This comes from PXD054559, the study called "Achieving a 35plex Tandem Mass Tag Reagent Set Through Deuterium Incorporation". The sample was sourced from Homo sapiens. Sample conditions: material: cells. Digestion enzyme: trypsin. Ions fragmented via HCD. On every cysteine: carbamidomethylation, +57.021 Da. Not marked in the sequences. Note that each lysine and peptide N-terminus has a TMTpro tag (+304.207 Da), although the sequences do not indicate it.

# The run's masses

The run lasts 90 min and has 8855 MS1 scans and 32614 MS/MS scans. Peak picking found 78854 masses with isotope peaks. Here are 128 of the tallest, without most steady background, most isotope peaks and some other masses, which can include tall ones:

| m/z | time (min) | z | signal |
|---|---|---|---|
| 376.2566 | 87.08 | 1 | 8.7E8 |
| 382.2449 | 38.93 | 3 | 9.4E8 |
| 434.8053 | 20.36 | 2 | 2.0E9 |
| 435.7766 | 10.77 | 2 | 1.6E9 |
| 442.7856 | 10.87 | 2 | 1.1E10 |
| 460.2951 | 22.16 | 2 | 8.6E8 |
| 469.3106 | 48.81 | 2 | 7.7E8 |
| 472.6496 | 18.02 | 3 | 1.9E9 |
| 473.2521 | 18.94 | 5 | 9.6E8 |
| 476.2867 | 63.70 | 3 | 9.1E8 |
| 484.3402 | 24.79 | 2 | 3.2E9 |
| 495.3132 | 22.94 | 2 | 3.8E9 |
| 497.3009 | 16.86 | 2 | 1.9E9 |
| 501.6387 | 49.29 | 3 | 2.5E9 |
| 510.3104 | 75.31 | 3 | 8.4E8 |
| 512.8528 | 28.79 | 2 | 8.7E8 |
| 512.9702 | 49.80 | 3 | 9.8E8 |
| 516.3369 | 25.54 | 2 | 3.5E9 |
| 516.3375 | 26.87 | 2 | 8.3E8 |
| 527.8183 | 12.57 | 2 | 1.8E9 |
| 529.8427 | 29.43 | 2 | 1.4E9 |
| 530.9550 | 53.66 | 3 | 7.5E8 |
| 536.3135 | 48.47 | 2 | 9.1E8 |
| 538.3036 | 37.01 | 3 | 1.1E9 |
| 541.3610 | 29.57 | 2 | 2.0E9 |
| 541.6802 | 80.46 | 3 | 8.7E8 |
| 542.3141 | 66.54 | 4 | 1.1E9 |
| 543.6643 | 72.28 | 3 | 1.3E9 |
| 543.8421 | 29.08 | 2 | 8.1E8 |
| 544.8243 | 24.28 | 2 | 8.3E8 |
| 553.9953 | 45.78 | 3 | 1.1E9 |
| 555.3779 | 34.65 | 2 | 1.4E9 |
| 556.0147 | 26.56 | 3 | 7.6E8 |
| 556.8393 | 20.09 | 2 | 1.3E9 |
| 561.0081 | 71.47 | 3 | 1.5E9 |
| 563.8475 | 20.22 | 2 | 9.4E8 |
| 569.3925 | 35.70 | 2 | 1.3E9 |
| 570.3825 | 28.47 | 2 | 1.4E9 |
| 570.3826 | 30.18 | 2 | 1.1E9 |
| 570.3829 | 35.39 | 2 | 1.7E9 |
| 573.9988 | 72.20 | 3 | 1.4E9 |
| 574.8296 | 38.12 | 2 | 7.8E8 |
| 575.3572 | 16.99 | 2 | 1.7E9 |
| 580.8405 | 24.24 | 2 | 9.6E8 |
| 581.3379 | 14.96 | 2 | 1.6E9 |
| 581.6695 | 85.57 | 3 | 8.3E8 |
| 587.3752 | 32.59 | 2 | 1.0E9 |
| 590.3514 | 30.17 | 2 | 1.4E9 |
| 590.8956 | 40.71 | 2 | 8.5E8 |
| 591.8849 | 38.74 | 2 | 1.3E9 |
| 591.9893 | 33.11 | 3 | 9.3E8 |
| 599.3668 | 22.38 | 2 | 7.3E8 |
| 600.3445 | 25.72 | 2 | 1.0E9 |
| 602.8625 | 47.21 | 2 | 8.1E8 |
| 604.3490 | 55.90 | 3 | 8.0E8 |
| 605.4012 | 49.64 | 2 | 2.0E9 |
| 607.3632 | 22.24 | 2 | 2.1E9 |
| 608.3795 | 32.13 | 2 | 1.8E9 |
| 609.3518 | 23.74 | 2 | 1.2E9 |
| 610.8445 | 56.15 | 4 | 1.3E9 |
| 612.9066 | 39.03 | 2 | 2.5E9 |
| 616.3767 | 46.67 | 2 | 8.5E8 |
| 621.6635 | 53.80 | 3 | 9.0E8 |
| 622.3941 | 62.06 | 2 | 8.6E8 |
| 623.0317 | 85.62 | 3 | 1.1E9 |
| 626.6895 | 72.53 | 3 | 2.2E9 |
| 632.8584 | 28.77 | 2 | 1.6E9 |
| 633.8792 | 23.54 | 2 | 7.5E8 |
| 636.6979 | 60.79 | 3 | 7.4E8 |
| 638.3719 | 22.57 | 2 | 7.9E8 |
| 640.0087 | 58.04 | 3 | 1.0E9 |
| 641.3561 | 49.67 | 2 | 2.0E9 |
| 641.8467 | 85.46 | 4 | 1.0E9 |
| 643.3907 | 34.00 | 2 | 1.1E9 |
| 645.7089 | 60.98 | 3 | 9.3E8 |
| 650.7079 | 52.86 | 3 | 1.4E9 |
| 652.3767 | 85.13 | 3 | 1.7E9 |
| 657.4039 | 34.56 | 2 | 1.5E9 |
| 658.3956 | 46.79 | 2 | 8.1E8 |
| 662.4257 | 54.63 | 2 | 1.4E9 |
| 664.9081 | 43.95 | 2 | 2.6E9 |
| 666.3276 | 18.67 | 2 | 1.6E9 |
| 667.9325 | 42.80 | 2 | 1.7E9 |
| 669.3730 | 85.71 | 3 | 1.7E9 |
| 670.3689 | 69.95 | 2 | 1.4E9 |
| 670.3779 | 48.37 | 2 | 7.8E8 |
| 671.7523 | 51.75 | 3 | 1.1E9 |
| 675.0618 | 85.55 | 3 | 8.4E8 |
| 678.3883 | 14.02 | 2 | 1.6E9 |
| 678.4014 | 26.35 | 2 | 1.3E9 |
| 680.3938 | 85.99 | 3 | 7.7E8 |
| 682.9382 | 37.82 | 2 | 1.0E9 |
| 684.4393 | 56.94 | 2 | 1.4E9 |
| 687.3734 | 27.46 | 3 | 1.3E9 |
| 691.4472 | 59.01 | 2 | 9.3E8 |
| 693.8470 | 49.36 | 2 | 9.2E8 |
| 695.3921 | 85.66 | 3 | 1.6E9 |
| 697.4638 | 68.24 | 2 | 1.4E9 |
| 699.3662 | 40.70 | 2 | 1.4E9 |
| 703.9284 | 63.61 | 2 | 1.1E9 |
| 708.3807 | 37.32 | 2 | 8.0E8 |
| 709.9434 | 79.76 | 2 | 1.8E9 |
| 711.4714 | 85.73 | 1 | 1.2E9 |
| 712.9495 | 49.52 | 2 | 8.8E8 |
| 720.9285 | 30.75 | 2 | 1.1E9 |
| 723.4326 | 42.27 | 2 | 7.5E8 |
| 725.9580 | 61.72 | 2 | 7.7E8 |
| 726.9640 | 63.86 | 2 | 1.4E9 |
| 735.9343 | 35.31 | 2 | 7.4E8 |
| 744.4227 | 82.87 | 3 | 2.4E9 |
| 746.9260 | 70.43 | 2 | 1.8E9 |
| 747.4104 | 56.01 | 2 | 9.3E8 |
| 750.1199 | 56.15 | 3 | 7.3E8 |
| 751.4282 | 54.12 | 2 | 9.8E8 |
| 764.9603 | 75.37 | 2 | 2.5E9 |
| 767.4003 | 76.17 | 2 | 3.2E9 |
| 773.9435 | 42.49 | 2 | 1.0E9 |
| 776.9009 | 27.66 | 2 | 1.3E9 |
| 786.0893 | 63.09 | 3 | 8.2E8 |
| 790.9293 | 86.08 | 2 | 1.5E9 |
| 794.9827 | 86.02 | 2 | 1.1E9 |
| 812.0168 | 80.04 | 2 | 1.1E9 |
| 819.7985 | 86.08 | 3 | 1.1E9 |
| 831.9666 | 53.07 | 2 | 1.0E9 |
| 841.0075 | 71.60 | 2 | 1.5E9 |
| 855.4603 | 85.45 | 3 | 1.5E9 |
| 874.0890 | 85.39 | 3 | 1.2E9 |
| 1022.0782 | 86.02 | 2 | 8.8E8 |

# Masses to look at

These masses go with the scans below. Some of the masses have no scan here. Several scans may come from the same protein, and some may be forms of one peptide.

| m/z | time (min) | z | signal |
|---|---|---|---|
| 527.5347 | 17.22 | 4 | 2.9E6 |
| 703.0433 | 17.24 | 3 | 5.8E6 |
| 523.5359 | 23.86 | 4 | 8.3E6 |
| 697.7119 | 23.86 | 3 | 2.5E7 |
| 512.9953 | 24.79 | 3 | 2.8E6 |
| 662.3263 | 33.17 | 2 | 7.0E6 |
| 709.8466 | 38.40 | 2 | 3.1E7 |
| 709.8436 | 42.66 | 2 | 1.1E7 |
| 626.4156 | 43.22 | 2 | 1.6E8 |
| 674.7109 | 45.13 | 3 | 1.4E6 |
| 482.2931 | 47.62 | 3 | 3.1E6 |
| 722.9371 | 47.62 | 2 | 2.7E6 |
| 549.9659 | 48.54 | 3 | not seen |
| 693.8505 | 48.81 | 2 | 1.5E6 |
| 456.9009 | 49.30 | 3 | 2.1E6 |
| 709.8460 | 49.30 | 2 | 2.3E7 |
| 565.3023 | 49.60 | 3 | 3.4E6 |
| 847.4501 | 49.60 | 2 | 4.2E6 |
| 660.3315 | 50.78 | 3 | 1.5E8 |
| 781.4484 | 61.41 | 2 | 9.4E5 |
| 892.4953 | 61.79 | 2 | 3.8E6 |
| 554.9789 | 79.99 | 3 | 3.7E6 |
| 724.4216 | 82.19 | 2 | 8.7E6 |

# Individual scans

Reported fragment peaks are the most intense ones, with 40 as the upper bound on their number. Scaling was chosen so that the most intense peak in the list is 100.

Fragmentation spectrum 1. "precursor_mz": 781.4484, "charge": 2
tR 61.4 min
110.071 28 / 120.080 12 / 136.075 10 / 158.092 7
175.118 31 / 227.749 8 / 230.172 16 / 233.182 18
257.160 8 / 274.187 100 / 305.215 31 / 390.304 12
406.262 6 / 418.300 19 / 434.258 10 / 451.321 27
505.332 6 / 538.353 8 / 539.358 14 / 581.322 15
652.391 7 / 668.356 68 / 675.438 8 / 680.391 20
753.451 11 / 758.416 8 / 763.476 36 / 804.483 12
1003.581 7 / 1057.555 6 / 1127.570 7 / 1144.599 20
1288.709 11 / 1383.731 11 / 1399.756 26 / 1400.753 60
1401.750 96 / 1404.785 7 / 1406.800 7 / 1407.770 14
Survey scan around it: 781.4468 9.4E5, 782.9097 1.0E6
Best hit: ISGIEAQLGDVR [0.99]
Peak identities:
274.187: y2
175.118: y1
305.215: intact tag
1144.599: y11
418.300: b1
804.483: b5
390.304: a1
1288.709: b10
758.416: y7
675.438: b4
257.160: y2-NH3
1127.570: y11-NH3
1003.581: b7
158.092: y1-NH3
505.332: b2
1057.555: y10

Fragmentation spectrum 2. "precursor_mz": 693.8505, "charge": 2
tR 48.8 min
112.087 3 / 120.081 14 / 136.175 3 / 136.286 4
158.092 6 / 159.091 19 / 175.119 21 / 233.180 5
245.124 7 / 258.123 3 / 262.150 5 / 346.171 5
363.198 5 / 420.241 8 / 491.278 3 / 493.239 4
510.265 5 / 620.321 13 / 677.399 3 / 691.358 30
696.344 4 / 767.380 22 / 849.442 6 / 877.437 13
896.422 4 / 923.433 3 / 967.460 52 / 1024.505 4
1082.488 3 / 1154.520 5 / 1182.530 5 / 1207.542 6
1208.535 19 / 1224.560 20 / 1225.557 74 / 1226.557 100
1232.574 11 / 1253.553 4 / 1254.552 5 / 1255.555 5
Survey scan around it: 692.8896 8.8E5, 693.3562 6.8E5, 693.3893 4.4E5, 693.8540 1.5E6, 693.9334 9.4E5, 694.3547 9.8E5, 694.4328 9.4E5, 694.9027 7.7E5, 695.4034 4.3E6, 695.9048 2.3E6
Best hit: DAEAWFTSR [0.99]
Peak identities:
967.460: y8
691.358: b4
767.380: y6
175.119: y1
159.091: Imm-W
120.081: Imm-F
620.321: b3
877.437: b5
420.241: b1
245.124: y2-NH3
849.442: a5
158.092: y1-NH3
346.171: y3-NH3
262.150: y2
510.265: y4
363.198: y3
696.344: y5
1024.505: b6
493.239: y4-NH3
896.422: y7
258.123: internal-AW
112.087: Imm-R-NH3
491.278: b2

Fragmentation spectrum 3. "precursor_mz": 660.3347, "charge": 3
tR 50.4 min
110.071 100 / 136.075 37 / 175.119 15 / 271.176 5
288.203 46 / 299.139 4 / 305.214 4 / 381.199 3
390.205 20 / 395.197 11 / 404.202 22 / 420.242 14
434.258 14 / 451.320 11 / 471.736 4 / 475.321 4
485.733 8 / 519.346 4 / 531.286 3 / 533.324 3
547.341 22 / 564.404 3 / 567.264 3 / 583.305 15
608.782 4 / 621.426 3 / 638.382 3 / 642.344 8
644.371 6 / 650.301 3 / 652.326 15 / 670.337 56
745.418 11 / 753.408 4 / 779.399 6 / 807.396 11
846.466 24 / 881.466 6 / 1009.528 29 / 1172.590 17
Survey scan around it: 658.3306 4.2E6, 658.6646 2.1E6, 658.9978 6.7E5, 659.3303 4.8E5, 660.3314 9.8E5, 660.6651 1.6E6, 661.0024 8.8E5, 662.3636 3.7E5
Best hit: DYSHYYTTIQDLR [0.99]
Peak identities:
110.071: Imm-H
670.337: b3
288.203: y2
136.075: Imm-Y
1009.528: y8
846.466: y7
404.202: b4++
1172.590: y9
652.326: b3-H2O
175.119: y1
583.305: b2
420.242: b1
745.418: y6
807.396: b4
395.197: b4-H2O++
485.733: b5++
642.344: a3
644.371: y5
779.399: a4
271.176: y2-NH3
305.214: intact tag
608.782: b7-H2O++
531.286: y4
567.264: b6++

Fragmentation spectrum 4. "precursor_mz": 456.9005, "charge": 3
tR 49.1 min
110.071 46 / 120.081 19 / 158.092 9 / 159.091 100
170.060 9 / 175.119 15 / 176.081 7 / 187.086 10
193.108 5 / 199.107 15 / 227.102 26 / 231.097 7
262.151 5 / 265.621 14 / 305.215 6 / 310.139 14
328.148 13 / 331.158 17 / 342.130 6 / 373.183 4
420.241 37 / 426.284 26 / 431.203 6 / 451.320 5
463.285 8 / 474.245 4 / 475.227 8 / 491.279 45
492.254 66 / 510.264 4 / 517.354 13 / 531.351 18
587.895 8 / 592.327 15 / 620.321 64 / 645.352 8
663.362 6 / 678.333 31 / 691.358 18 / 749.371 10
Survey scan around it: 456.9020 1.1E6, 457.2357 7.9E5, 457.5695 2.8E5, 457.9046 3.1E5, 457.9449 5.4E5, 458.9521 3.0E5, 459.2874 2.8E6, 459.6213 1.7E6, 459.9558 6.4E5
Relative to scan 2, the neutral mass is about 18.01 Da lighter. Recurring here: that scan's b1, b2, b3, b4, y1 and y2. Moved by the same mass: scan 2's y4 to 492.254, y5 to 678.333, y6 to 749.371.
Best hit: DAEAWFT[Dehydrated]SR [0.85]; else something else [0.15]
Peak identities:
159.091: Imm-W
492.254: y4
620.321: b3
491.279: b2
420.241: b1
678.333: y5
120.081: Imm-F
691.358: b4
331.158: y5-NH3++
175.119: y1
592.327: a3
749.371: y6
158.092: y1-NH3
463.285: a2
475.227: y8++
305.215: intact tag
663.362: a4
431.203: y7-NH3++
262.151: y2
474.245: y4-H2O

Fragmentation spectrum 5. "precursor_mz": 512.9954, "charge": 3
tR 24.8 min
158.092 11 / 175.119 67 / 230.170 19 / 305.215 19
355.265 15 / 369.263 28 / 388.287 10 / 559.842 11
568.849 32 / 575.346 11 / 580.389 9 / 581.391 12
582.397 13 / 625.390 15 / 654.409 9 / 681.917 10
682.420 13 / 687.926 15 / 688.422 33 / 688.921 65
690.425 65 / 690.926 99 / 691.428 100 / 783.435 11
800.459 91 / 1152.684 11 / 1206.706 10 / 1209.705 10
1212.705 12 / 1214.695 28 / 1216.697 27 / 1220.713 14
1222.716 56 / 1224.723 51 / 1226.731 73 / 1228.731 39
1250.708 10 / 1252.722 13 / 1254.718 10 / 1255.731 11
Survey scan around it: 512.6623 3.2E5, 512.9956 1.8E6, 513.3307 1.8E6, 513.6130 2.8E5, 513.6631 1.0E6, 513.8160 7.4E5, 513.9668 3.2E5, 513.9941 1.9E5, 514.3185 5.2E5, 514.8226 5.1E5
Best hit: KPQSSLLR [0.98]
Peak identities:
800.459: y7
175.119: y1
568.849: b5++
369.263: b1++
305.215: intact tag
625.390: b6++
158.092: y1-NH3
559.842: b5-H2O++
575.346: y5
783.435: y7-NH3

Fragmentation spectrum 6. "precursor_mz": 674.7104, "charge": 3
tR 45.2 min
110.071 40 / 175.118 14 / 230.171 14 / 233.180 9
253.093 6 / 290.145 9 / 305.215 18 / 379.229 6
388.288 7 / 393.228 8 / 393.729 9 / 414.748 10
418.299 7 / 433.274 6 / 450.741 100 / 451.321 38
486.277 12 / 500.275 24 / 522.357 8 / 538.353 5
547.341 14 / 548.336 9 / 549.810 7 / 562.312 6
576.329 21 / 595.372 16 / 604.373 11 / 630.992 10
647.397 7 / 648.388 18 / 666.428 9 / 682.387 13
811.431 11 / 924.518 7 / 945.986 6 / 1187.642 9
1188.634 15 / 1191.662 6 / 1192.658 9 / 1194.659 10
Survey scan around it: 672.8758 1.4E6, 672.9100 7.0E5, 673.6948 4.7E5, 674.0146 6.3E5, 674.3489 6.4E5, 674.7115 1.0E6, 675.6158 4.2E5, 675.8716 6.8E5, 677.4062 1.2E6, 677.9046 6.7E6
Best hit: LETHDVVIECAK [0.99]
Peak identities:
450.741: b5++
110.071: Imm-H
451.321: y1
500.275: b6++
648.388: b3
305.215: intact tag
547.341: b2
682.387: y3
811.431: y4
393.228: b4++
522.357: y2
924.518: y5
549.810: b7++
418.299: b1
253.093: internal-HD

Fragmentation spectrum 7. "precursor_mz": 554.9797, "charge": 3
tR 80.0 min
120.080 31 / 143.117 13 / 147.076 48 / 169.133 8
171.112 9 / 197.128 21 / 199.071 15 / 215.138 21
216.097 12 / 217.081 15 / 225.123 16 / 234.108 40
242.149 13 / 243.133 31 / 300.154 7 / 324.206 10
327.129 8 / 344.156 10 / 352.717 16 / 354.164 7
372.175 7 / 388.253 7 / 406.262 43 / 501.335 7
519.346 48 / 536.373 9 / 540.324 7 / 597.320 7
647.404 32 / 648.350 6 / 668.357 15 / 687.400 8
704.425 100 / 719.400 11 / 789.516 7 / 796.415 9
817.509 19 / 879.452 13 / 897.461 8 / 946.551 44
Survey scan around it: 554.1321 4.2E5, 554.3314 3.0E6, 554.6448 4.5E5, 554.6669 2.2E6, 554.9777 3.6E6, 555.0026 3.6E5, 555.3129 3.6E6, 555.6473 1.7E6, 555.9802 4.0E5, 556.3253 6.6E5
Best hit: TLQGLEIELQSQ [0.80]; else TIQGLEIELQSQ [0.20]
I/L variants: identical fragment masses.
Peak identities (top candidate):
704.425: b4
147.076: y1
519.346: b2
946.551: b6
406.262: b1
234.108: y2
647.404: b3
243.133: internal-LE
215.138: internal-LE-CO
817.509: b5
225.123: internal-LE-H2O
217.081: y2-NH3
143.117: internal-GL-CO
242.149: internal-LQ
216.097: y2-H2O
344.156: y3-H2O
171.112: internal-GL
687.400: b4-NH3
501.335: b2-H2O
354.164: internal-EIE-H2O
789.516: a5
372.175: internal-EIE
300.154: internal-GLE

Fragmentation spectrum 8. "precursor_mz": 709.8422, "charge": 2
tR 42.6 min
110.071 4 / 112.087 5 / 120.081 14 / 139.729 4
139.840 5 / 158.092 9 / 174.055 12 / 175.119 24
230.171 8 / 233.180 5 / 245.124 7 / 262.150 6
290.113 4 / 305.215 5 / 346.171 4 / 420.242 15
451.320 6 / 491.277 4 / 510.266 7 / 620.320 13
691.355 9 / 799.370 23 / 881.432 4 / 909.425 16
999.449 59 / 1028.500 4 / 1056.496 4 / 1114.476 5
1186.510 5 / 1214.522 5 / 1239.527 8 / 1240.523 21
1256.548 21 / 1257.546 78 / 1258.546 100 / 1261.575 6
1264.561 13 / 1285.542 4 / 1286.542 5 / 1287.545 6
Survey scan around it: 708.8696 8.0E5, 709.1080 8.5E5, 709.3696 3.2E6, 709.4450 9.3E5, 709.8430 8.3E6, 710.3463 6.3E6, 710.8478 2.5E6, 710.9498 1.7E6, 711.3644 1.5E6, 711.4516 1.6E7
Relative to scan 2, the neutral mass is about 31.98 Da heavier. Shared peaks include that scan's b1, b2, b3, b4, y1, y2 and y4. Moved by the same mass: scan 2's b5 to 909.425, b6 to 1056.496, y6 to 799.370, y8 to 999.449.
Best hit: DAEAW[Dioxidation]FTSR [0.90]
Peak identities:
999.449: y8
175.119: y1
799.370: y6
909.425: b5
420.242: b1
120.081: Imm-F
620.320: b3
691.355: b4
158.092: y1-NH3
510.266: y4
245.124: y2-NH3
262.150: y2
305.215: intact tag
112.087: Imm-R-NH3
346.171: y3-NH3
881.432: a5
491.277: b2
1056.496: b6
1028.500: a6

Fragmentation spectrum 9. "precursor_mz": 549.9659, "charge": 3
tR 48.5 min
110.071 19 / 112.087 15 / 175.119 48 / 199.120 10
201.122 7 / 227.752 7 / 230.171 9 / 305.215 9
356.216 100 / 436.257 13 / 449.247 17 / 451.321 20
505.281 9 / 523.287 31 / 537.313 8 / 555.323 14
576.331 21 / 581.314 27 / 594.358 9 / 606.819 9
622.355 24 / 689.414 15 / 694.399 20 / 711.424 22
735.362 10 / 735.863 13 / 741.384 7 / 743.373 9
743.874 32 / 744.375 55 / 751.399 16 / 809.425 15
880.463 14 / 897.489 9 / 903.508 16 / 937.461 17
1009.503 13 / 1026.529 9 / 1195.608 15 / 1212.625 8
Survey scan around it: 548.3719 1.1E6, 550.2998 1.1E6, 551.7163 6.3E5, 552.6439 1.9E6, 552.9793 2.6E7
Best hit: MSVEADIN[Ammonia-loss]GLRR [0.70]; else something else [0.30]
Peak identities:
356.216: y6++
175.119: y1
523.287: b2
581.314: y5-NH3
622.355: b3
711.424: y6
694.399: y6-NH3
937.461: b6
449.247: y8++
751.399: b4
112.087: Imm-R-NH3
809.425: y7-NH3
1195.608: y11-NH3
880.463: y8-NH3
1009.503: y9-NH3
436.257: b1
505.281: b2-H2O
606.819: y11++
305.215: intact tag
594.358: a3
897.489: y8
1026.529: y9
1212.625: y11

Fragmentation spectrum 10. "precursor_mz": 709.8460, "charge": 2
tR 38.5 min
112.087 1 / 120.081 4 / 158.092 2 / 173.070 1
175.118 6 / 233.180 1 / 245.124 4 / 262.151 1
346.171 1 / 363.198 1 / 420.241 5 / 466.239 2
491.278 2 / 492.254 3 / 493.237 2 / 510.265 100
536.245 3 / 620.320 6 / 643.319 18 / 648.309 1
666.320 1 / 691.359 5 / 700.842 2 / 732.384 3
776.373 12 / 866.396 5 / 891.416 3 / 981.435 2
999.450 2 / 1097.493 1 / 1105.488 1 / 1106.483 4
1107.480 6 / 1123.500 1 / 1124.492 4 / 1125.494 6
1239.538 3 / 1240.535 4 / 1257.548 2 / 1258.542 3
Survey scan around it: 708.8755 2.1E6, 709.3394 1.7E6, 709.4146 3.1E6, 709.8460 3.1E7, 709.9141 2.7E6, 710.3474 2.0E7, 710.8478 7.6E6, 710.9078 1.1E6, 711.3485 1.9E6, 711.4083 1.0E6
The same precursor as scan 8, but 4 min earlier. Shared peaks include that scan's b1, b2, b3, b4, y1, y2, y4 and y8.
Best hit: DAEAW[Dioxidation]FTSR [0.90]
Peak identities:
510.265: y4
620.320: b3
175.118: y1
691.359: b4
420.241: b1
245.124: y2-NH3
120.081: Imm-F
492.254: y4-H2O
891.416: b5-H2O
981.435: y8-H2O
493.237: y4-NH3
491.278: b2
999.450: y8
700.842: p-H2O++
158.092: y1-NH3
346.171: y3-NH3
112.087: Imm-R-NH3
262.151: y2
363.198: y3

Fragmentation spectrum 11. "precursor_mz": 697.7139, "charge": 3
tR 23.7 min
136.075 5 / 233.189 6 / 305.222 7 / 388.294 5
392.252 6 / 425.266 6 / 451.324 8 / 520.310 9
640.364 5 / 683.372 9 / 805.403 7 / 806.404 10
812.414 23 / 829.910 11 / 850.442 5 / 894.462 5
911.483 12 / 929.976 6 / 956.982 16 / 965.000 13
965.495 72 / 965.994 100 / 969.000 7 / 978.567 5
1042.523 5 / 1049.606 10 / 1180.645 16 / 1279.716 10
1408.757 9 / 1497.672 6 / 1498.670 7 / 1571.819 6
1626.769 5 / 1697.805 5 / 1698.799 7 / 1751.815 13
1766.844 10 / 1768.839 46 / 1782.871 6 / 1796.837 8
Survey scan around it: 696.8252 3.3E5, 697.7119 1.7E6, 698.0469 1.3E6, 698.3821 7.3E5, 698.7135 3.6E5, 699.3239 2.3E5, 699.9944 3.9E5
Best hit: SQYEVMAEQNRK [0.90]
Peak identities:
812.414: b4
1180.645: y7
911.483: b5
1279.716: y8
1049.606: y6
520.310: b2
1408.757: y9
683.372: b3
451.324: y1
392.252: b1
1571.819: y10
425.266: y4++
136.075: Imm-Y
978.567: y5
640.364: y8++
1042.523: b6
894.462: b5-NH3
850.442: y11++

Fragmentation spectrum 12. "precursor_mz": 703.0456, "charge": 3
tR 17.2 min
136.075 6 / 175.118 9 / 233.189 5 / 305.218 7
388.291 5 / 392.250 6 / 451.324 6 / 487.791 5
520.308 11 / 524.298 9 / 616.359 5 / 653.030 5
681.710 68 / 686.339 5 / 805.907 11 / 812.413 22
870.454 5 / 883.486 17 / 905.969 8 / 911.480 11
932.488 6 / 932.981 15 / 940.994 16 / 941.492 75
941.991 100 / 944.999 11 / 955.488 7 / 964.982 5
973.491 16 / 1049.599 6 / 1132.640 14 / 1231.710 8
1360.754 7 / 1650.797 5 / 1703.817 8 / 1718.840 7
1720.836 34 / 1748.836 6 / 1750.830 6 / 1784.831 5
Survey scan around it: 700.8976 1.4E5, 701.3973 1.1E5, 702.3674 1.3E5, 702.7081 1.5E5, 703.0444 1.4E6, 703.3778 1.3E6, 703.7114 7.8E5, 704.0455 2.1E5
Against scan 11, the neutral mass is about 16.00 Da heavier. The peaks in common include that scan's b1, b2, b4, b5, y1 and y6.
Best hit: SQYEVM[Oxidation]AEQNRK [0.90]
Peak identities:
681.710: p-CH4SO+++
812.413: b4
883.486: a5
1132.640: y7-CH4SO
520.308: b2
911.480: b5
1231.710: y8-CH4SO
1360.754: y9-CH4SO
305.218: intact tag
1049.599: y6
451.324: y1
392.250: b1
136.075: Imm-Y

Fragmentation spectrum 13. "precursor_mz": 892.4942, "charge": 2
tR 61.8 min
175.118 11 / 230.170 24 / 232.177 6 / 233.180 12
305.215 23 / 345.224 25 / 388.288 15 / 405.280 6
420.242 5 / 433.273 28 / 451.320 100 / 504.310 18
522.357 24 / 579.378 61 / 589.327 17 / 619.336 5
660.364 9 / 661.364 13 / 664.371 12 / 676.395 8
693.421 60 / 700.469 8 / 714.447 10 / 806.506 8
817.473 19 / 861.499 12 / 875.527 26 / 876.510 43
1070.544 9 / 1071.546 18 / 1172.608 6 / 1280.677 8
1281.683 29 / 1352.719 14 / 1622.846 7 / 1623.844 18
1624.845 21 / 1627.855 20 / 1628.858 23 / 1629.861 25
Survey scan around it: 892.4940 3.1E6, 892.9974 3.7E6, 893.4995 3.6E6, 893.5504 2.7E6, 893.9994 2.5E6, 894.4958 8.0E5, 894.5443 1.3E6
Best hit: QAPLPSPESLDLGR [0.90]
Peak identities:
433.273: b1
345.224: y3
305.215: intact tag
504.310: b2
175.118: y1
714.447: b4
1070.544: y10
660.364: y6
1280.677: y12
405.280: a1

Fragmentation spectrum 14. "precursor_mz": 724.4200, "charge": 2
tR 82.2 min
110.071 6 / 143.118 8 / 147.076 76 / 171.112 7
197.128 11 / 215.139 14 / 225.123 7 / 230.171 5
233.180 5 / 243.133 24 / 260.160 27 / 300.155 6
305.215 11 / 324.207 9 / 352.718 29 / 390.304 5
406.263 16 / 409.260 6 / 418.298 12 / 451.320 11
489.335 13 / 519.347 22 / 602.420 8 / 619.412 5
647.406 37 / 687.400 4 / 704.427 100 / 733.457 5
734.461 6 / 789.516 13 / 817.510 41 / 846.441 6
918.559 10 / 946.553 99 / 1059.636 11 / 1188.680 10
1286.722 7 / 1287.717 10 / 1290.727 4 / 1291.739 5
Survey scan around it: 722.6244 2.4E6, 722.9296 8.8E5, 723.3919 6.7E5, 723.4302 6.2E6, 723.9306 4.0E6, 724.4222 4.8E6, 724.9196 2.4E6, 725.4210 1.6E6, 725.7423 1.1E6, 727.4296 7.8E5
Best hit: TLQGLEIELQ [0.80]; else TIQGLEIELQ [0.20]
I/L variants: identical fragment masses.
Peak identities (top candidate):
704.427: b4
946.553: b6
147.076: y1
817.510: b5
647.406: b3
260.160: y2
243.133: y2-NH3
519.347: b2
406.263: b1
789.516: a5
1059.636: b7
305.215: intact tag
918.559: a6
1188.680: b8
143.118: internal-GL-CO
171.112: internal-GL
300.155: internal-GLE
619.412: a3
687.400: b4-NH3

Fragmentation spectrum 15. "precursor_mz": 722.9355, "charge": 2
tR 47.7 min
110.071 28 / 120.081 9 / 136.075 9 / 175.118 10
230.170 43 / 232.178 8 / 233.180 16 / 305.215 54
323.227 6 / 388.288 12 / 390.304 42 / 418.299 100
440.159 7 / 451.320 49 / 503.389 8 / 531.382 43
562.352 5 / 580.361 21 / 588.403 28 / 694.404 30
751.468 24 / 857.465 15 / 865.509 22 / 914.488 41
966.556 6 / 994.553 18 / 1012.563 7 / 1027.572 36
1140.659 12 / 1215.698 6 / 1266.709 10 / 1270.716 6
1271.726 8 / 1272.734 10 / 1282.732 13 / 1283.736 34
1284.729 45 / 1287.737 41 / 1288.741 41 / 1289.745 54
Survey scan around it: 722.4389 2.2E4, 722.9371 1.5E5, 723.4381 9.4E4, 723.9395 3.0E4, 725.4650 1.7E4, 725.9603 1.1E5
Best hit: LLGYNEK [0.99]
Peak identities:
418.299: b1
305.215: intact tag
451.320: y1
531.382: b2
390.304: a1
914.488: y5
1027.572: y6
694.404: y3
588.403: b3
751.468: b4
865.509: b5
580.361: y2
994.553: b6
857.465: y4
136.075: Imm-Y
503.389: a2
966.556: a6
562.352: y2-H2O

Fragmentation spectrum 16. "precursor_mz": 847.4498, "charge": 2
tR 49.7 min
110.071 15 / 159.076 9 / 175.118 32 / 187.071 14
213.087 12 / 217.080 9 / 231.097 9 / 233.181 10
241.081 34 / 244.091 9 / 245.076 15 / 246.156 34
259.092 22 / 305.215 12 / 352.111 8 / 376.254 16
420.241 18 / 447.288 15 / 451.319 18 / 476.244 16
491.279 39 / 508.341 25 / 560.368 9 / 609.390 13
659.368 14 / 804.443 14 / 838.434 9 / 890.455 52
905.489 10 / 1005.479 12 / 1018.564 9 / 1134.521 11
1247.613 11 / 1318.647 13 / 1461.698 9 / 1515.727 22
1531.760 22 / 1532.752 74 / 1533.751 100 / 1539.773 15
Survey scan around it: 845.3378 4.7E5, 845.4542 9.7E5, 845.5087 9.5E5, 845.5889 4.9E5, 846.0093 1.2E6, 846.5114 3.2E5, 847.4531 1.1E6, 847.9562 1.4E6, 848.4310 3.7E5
Best hit: AALEDTLAETEAR [0.99]
Peak identities:
890.455: y8
246.156: y2
175.118: y1
476.244: y4
376.254: b1
447.288: b2
804.443: b5
1318.647: y12
305.215: intact tag
1005.479: y9
1247.613: y11
1134.521: y10
905.489: b6
838.434: p-H2O++
560.368: b3
1018.564: b7

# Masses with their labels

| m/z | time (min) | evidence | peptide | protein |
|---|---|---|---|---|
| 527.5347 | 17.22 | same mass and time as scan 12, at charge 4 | SQYEVM[Oxidation]AEQNRK | KRT19 (or a close relative) |
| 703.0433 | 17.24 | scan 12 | SQYEVM[Oxidation]AEQNRK | KRT19 (or a close relative) |
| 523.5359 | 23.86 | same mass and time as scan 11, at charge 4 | SQYEVMAEQNRK | KRT19 (or a close relative) |
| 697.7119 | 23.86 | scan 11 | SQYEVMAEQNRK | KRT19 (or a close relative) |
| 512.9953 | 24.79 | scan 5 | KPQSSLLR | DCAF5 |
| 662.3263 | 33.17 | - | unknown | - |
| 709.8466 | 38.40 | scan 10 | DAEAW[Dioxidation]FTSR | KRT19 (or a close relative) |
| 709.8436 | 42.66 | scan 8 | DAEAW[Dioxidation]FTSR | KRT19 (or a close relative) |
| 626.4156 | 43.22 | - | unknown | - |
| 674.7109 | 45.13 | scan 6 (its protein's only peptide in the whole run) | LETHDVVIECAK | TSC1 (rests on one peptide) |
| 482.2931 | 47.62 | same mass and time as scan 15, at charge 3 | LLGYNEK | NFATC3 |
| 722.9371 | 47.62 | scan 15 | LLGYNEK | NFATC3 |
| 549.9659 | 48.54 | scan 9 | MSVEADIN[Ammonia-loss]GLRR (uncertain) | KRT19 (or a close relative), if the peptide is right |
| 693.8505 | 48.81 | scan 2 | DAEAWFTSR | KRT19 (or a close relative) |
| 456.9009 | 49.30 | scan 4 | DAEAWFT[Dehydrated]SR | KRT19 (or a close relative) |
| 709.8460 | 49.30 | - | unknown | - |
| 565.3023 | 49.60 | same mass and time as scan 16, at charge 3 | AALEDTLAETEAR | KRT19 (or a close relative) |
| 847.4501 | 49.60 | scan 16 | AALEDTLAETEAR | KRT19 (or a close relative) |
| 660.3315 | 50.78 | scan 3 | DYSHYYTTIQDLR | KRT19 (or a close relative) |
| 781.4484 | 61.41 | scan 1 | ISGIEAQLGDVR | KRT19 (or a close relative) |
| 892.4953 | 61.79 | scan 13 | QAPLPSPESLDLGR | NFATC3 |
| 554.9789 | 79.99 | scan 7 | TLQGLEIELQSQ (I or L uncertain) | KRT19 (or a close relative) |
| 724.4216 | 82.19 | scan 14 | TLQGLEIELQ (I or L uncertain) | KRT19 (or a close relative) |

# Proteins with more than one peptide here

- Scans 1, 2, 3, 4, 7, 8, 10, 11, 12, 14 and 16: 7 peptides of Keratin, type I cytoskeletal 19 (KRT19, P08727). These scans cover residues 126-138, 254-274, 302-313, 318-330 and 342-353 of its 400 residues. 2 of the peptides could also come from a close relative. Scan 9 may belong here too.
- Scans 13 and 15: 2 peptides of Nuclear factor of activated T-cells, cytoplasmic 3 (NFATC3, Q12968). These scans cover residues 468-474 and 1058-1071 of its 1075 residues.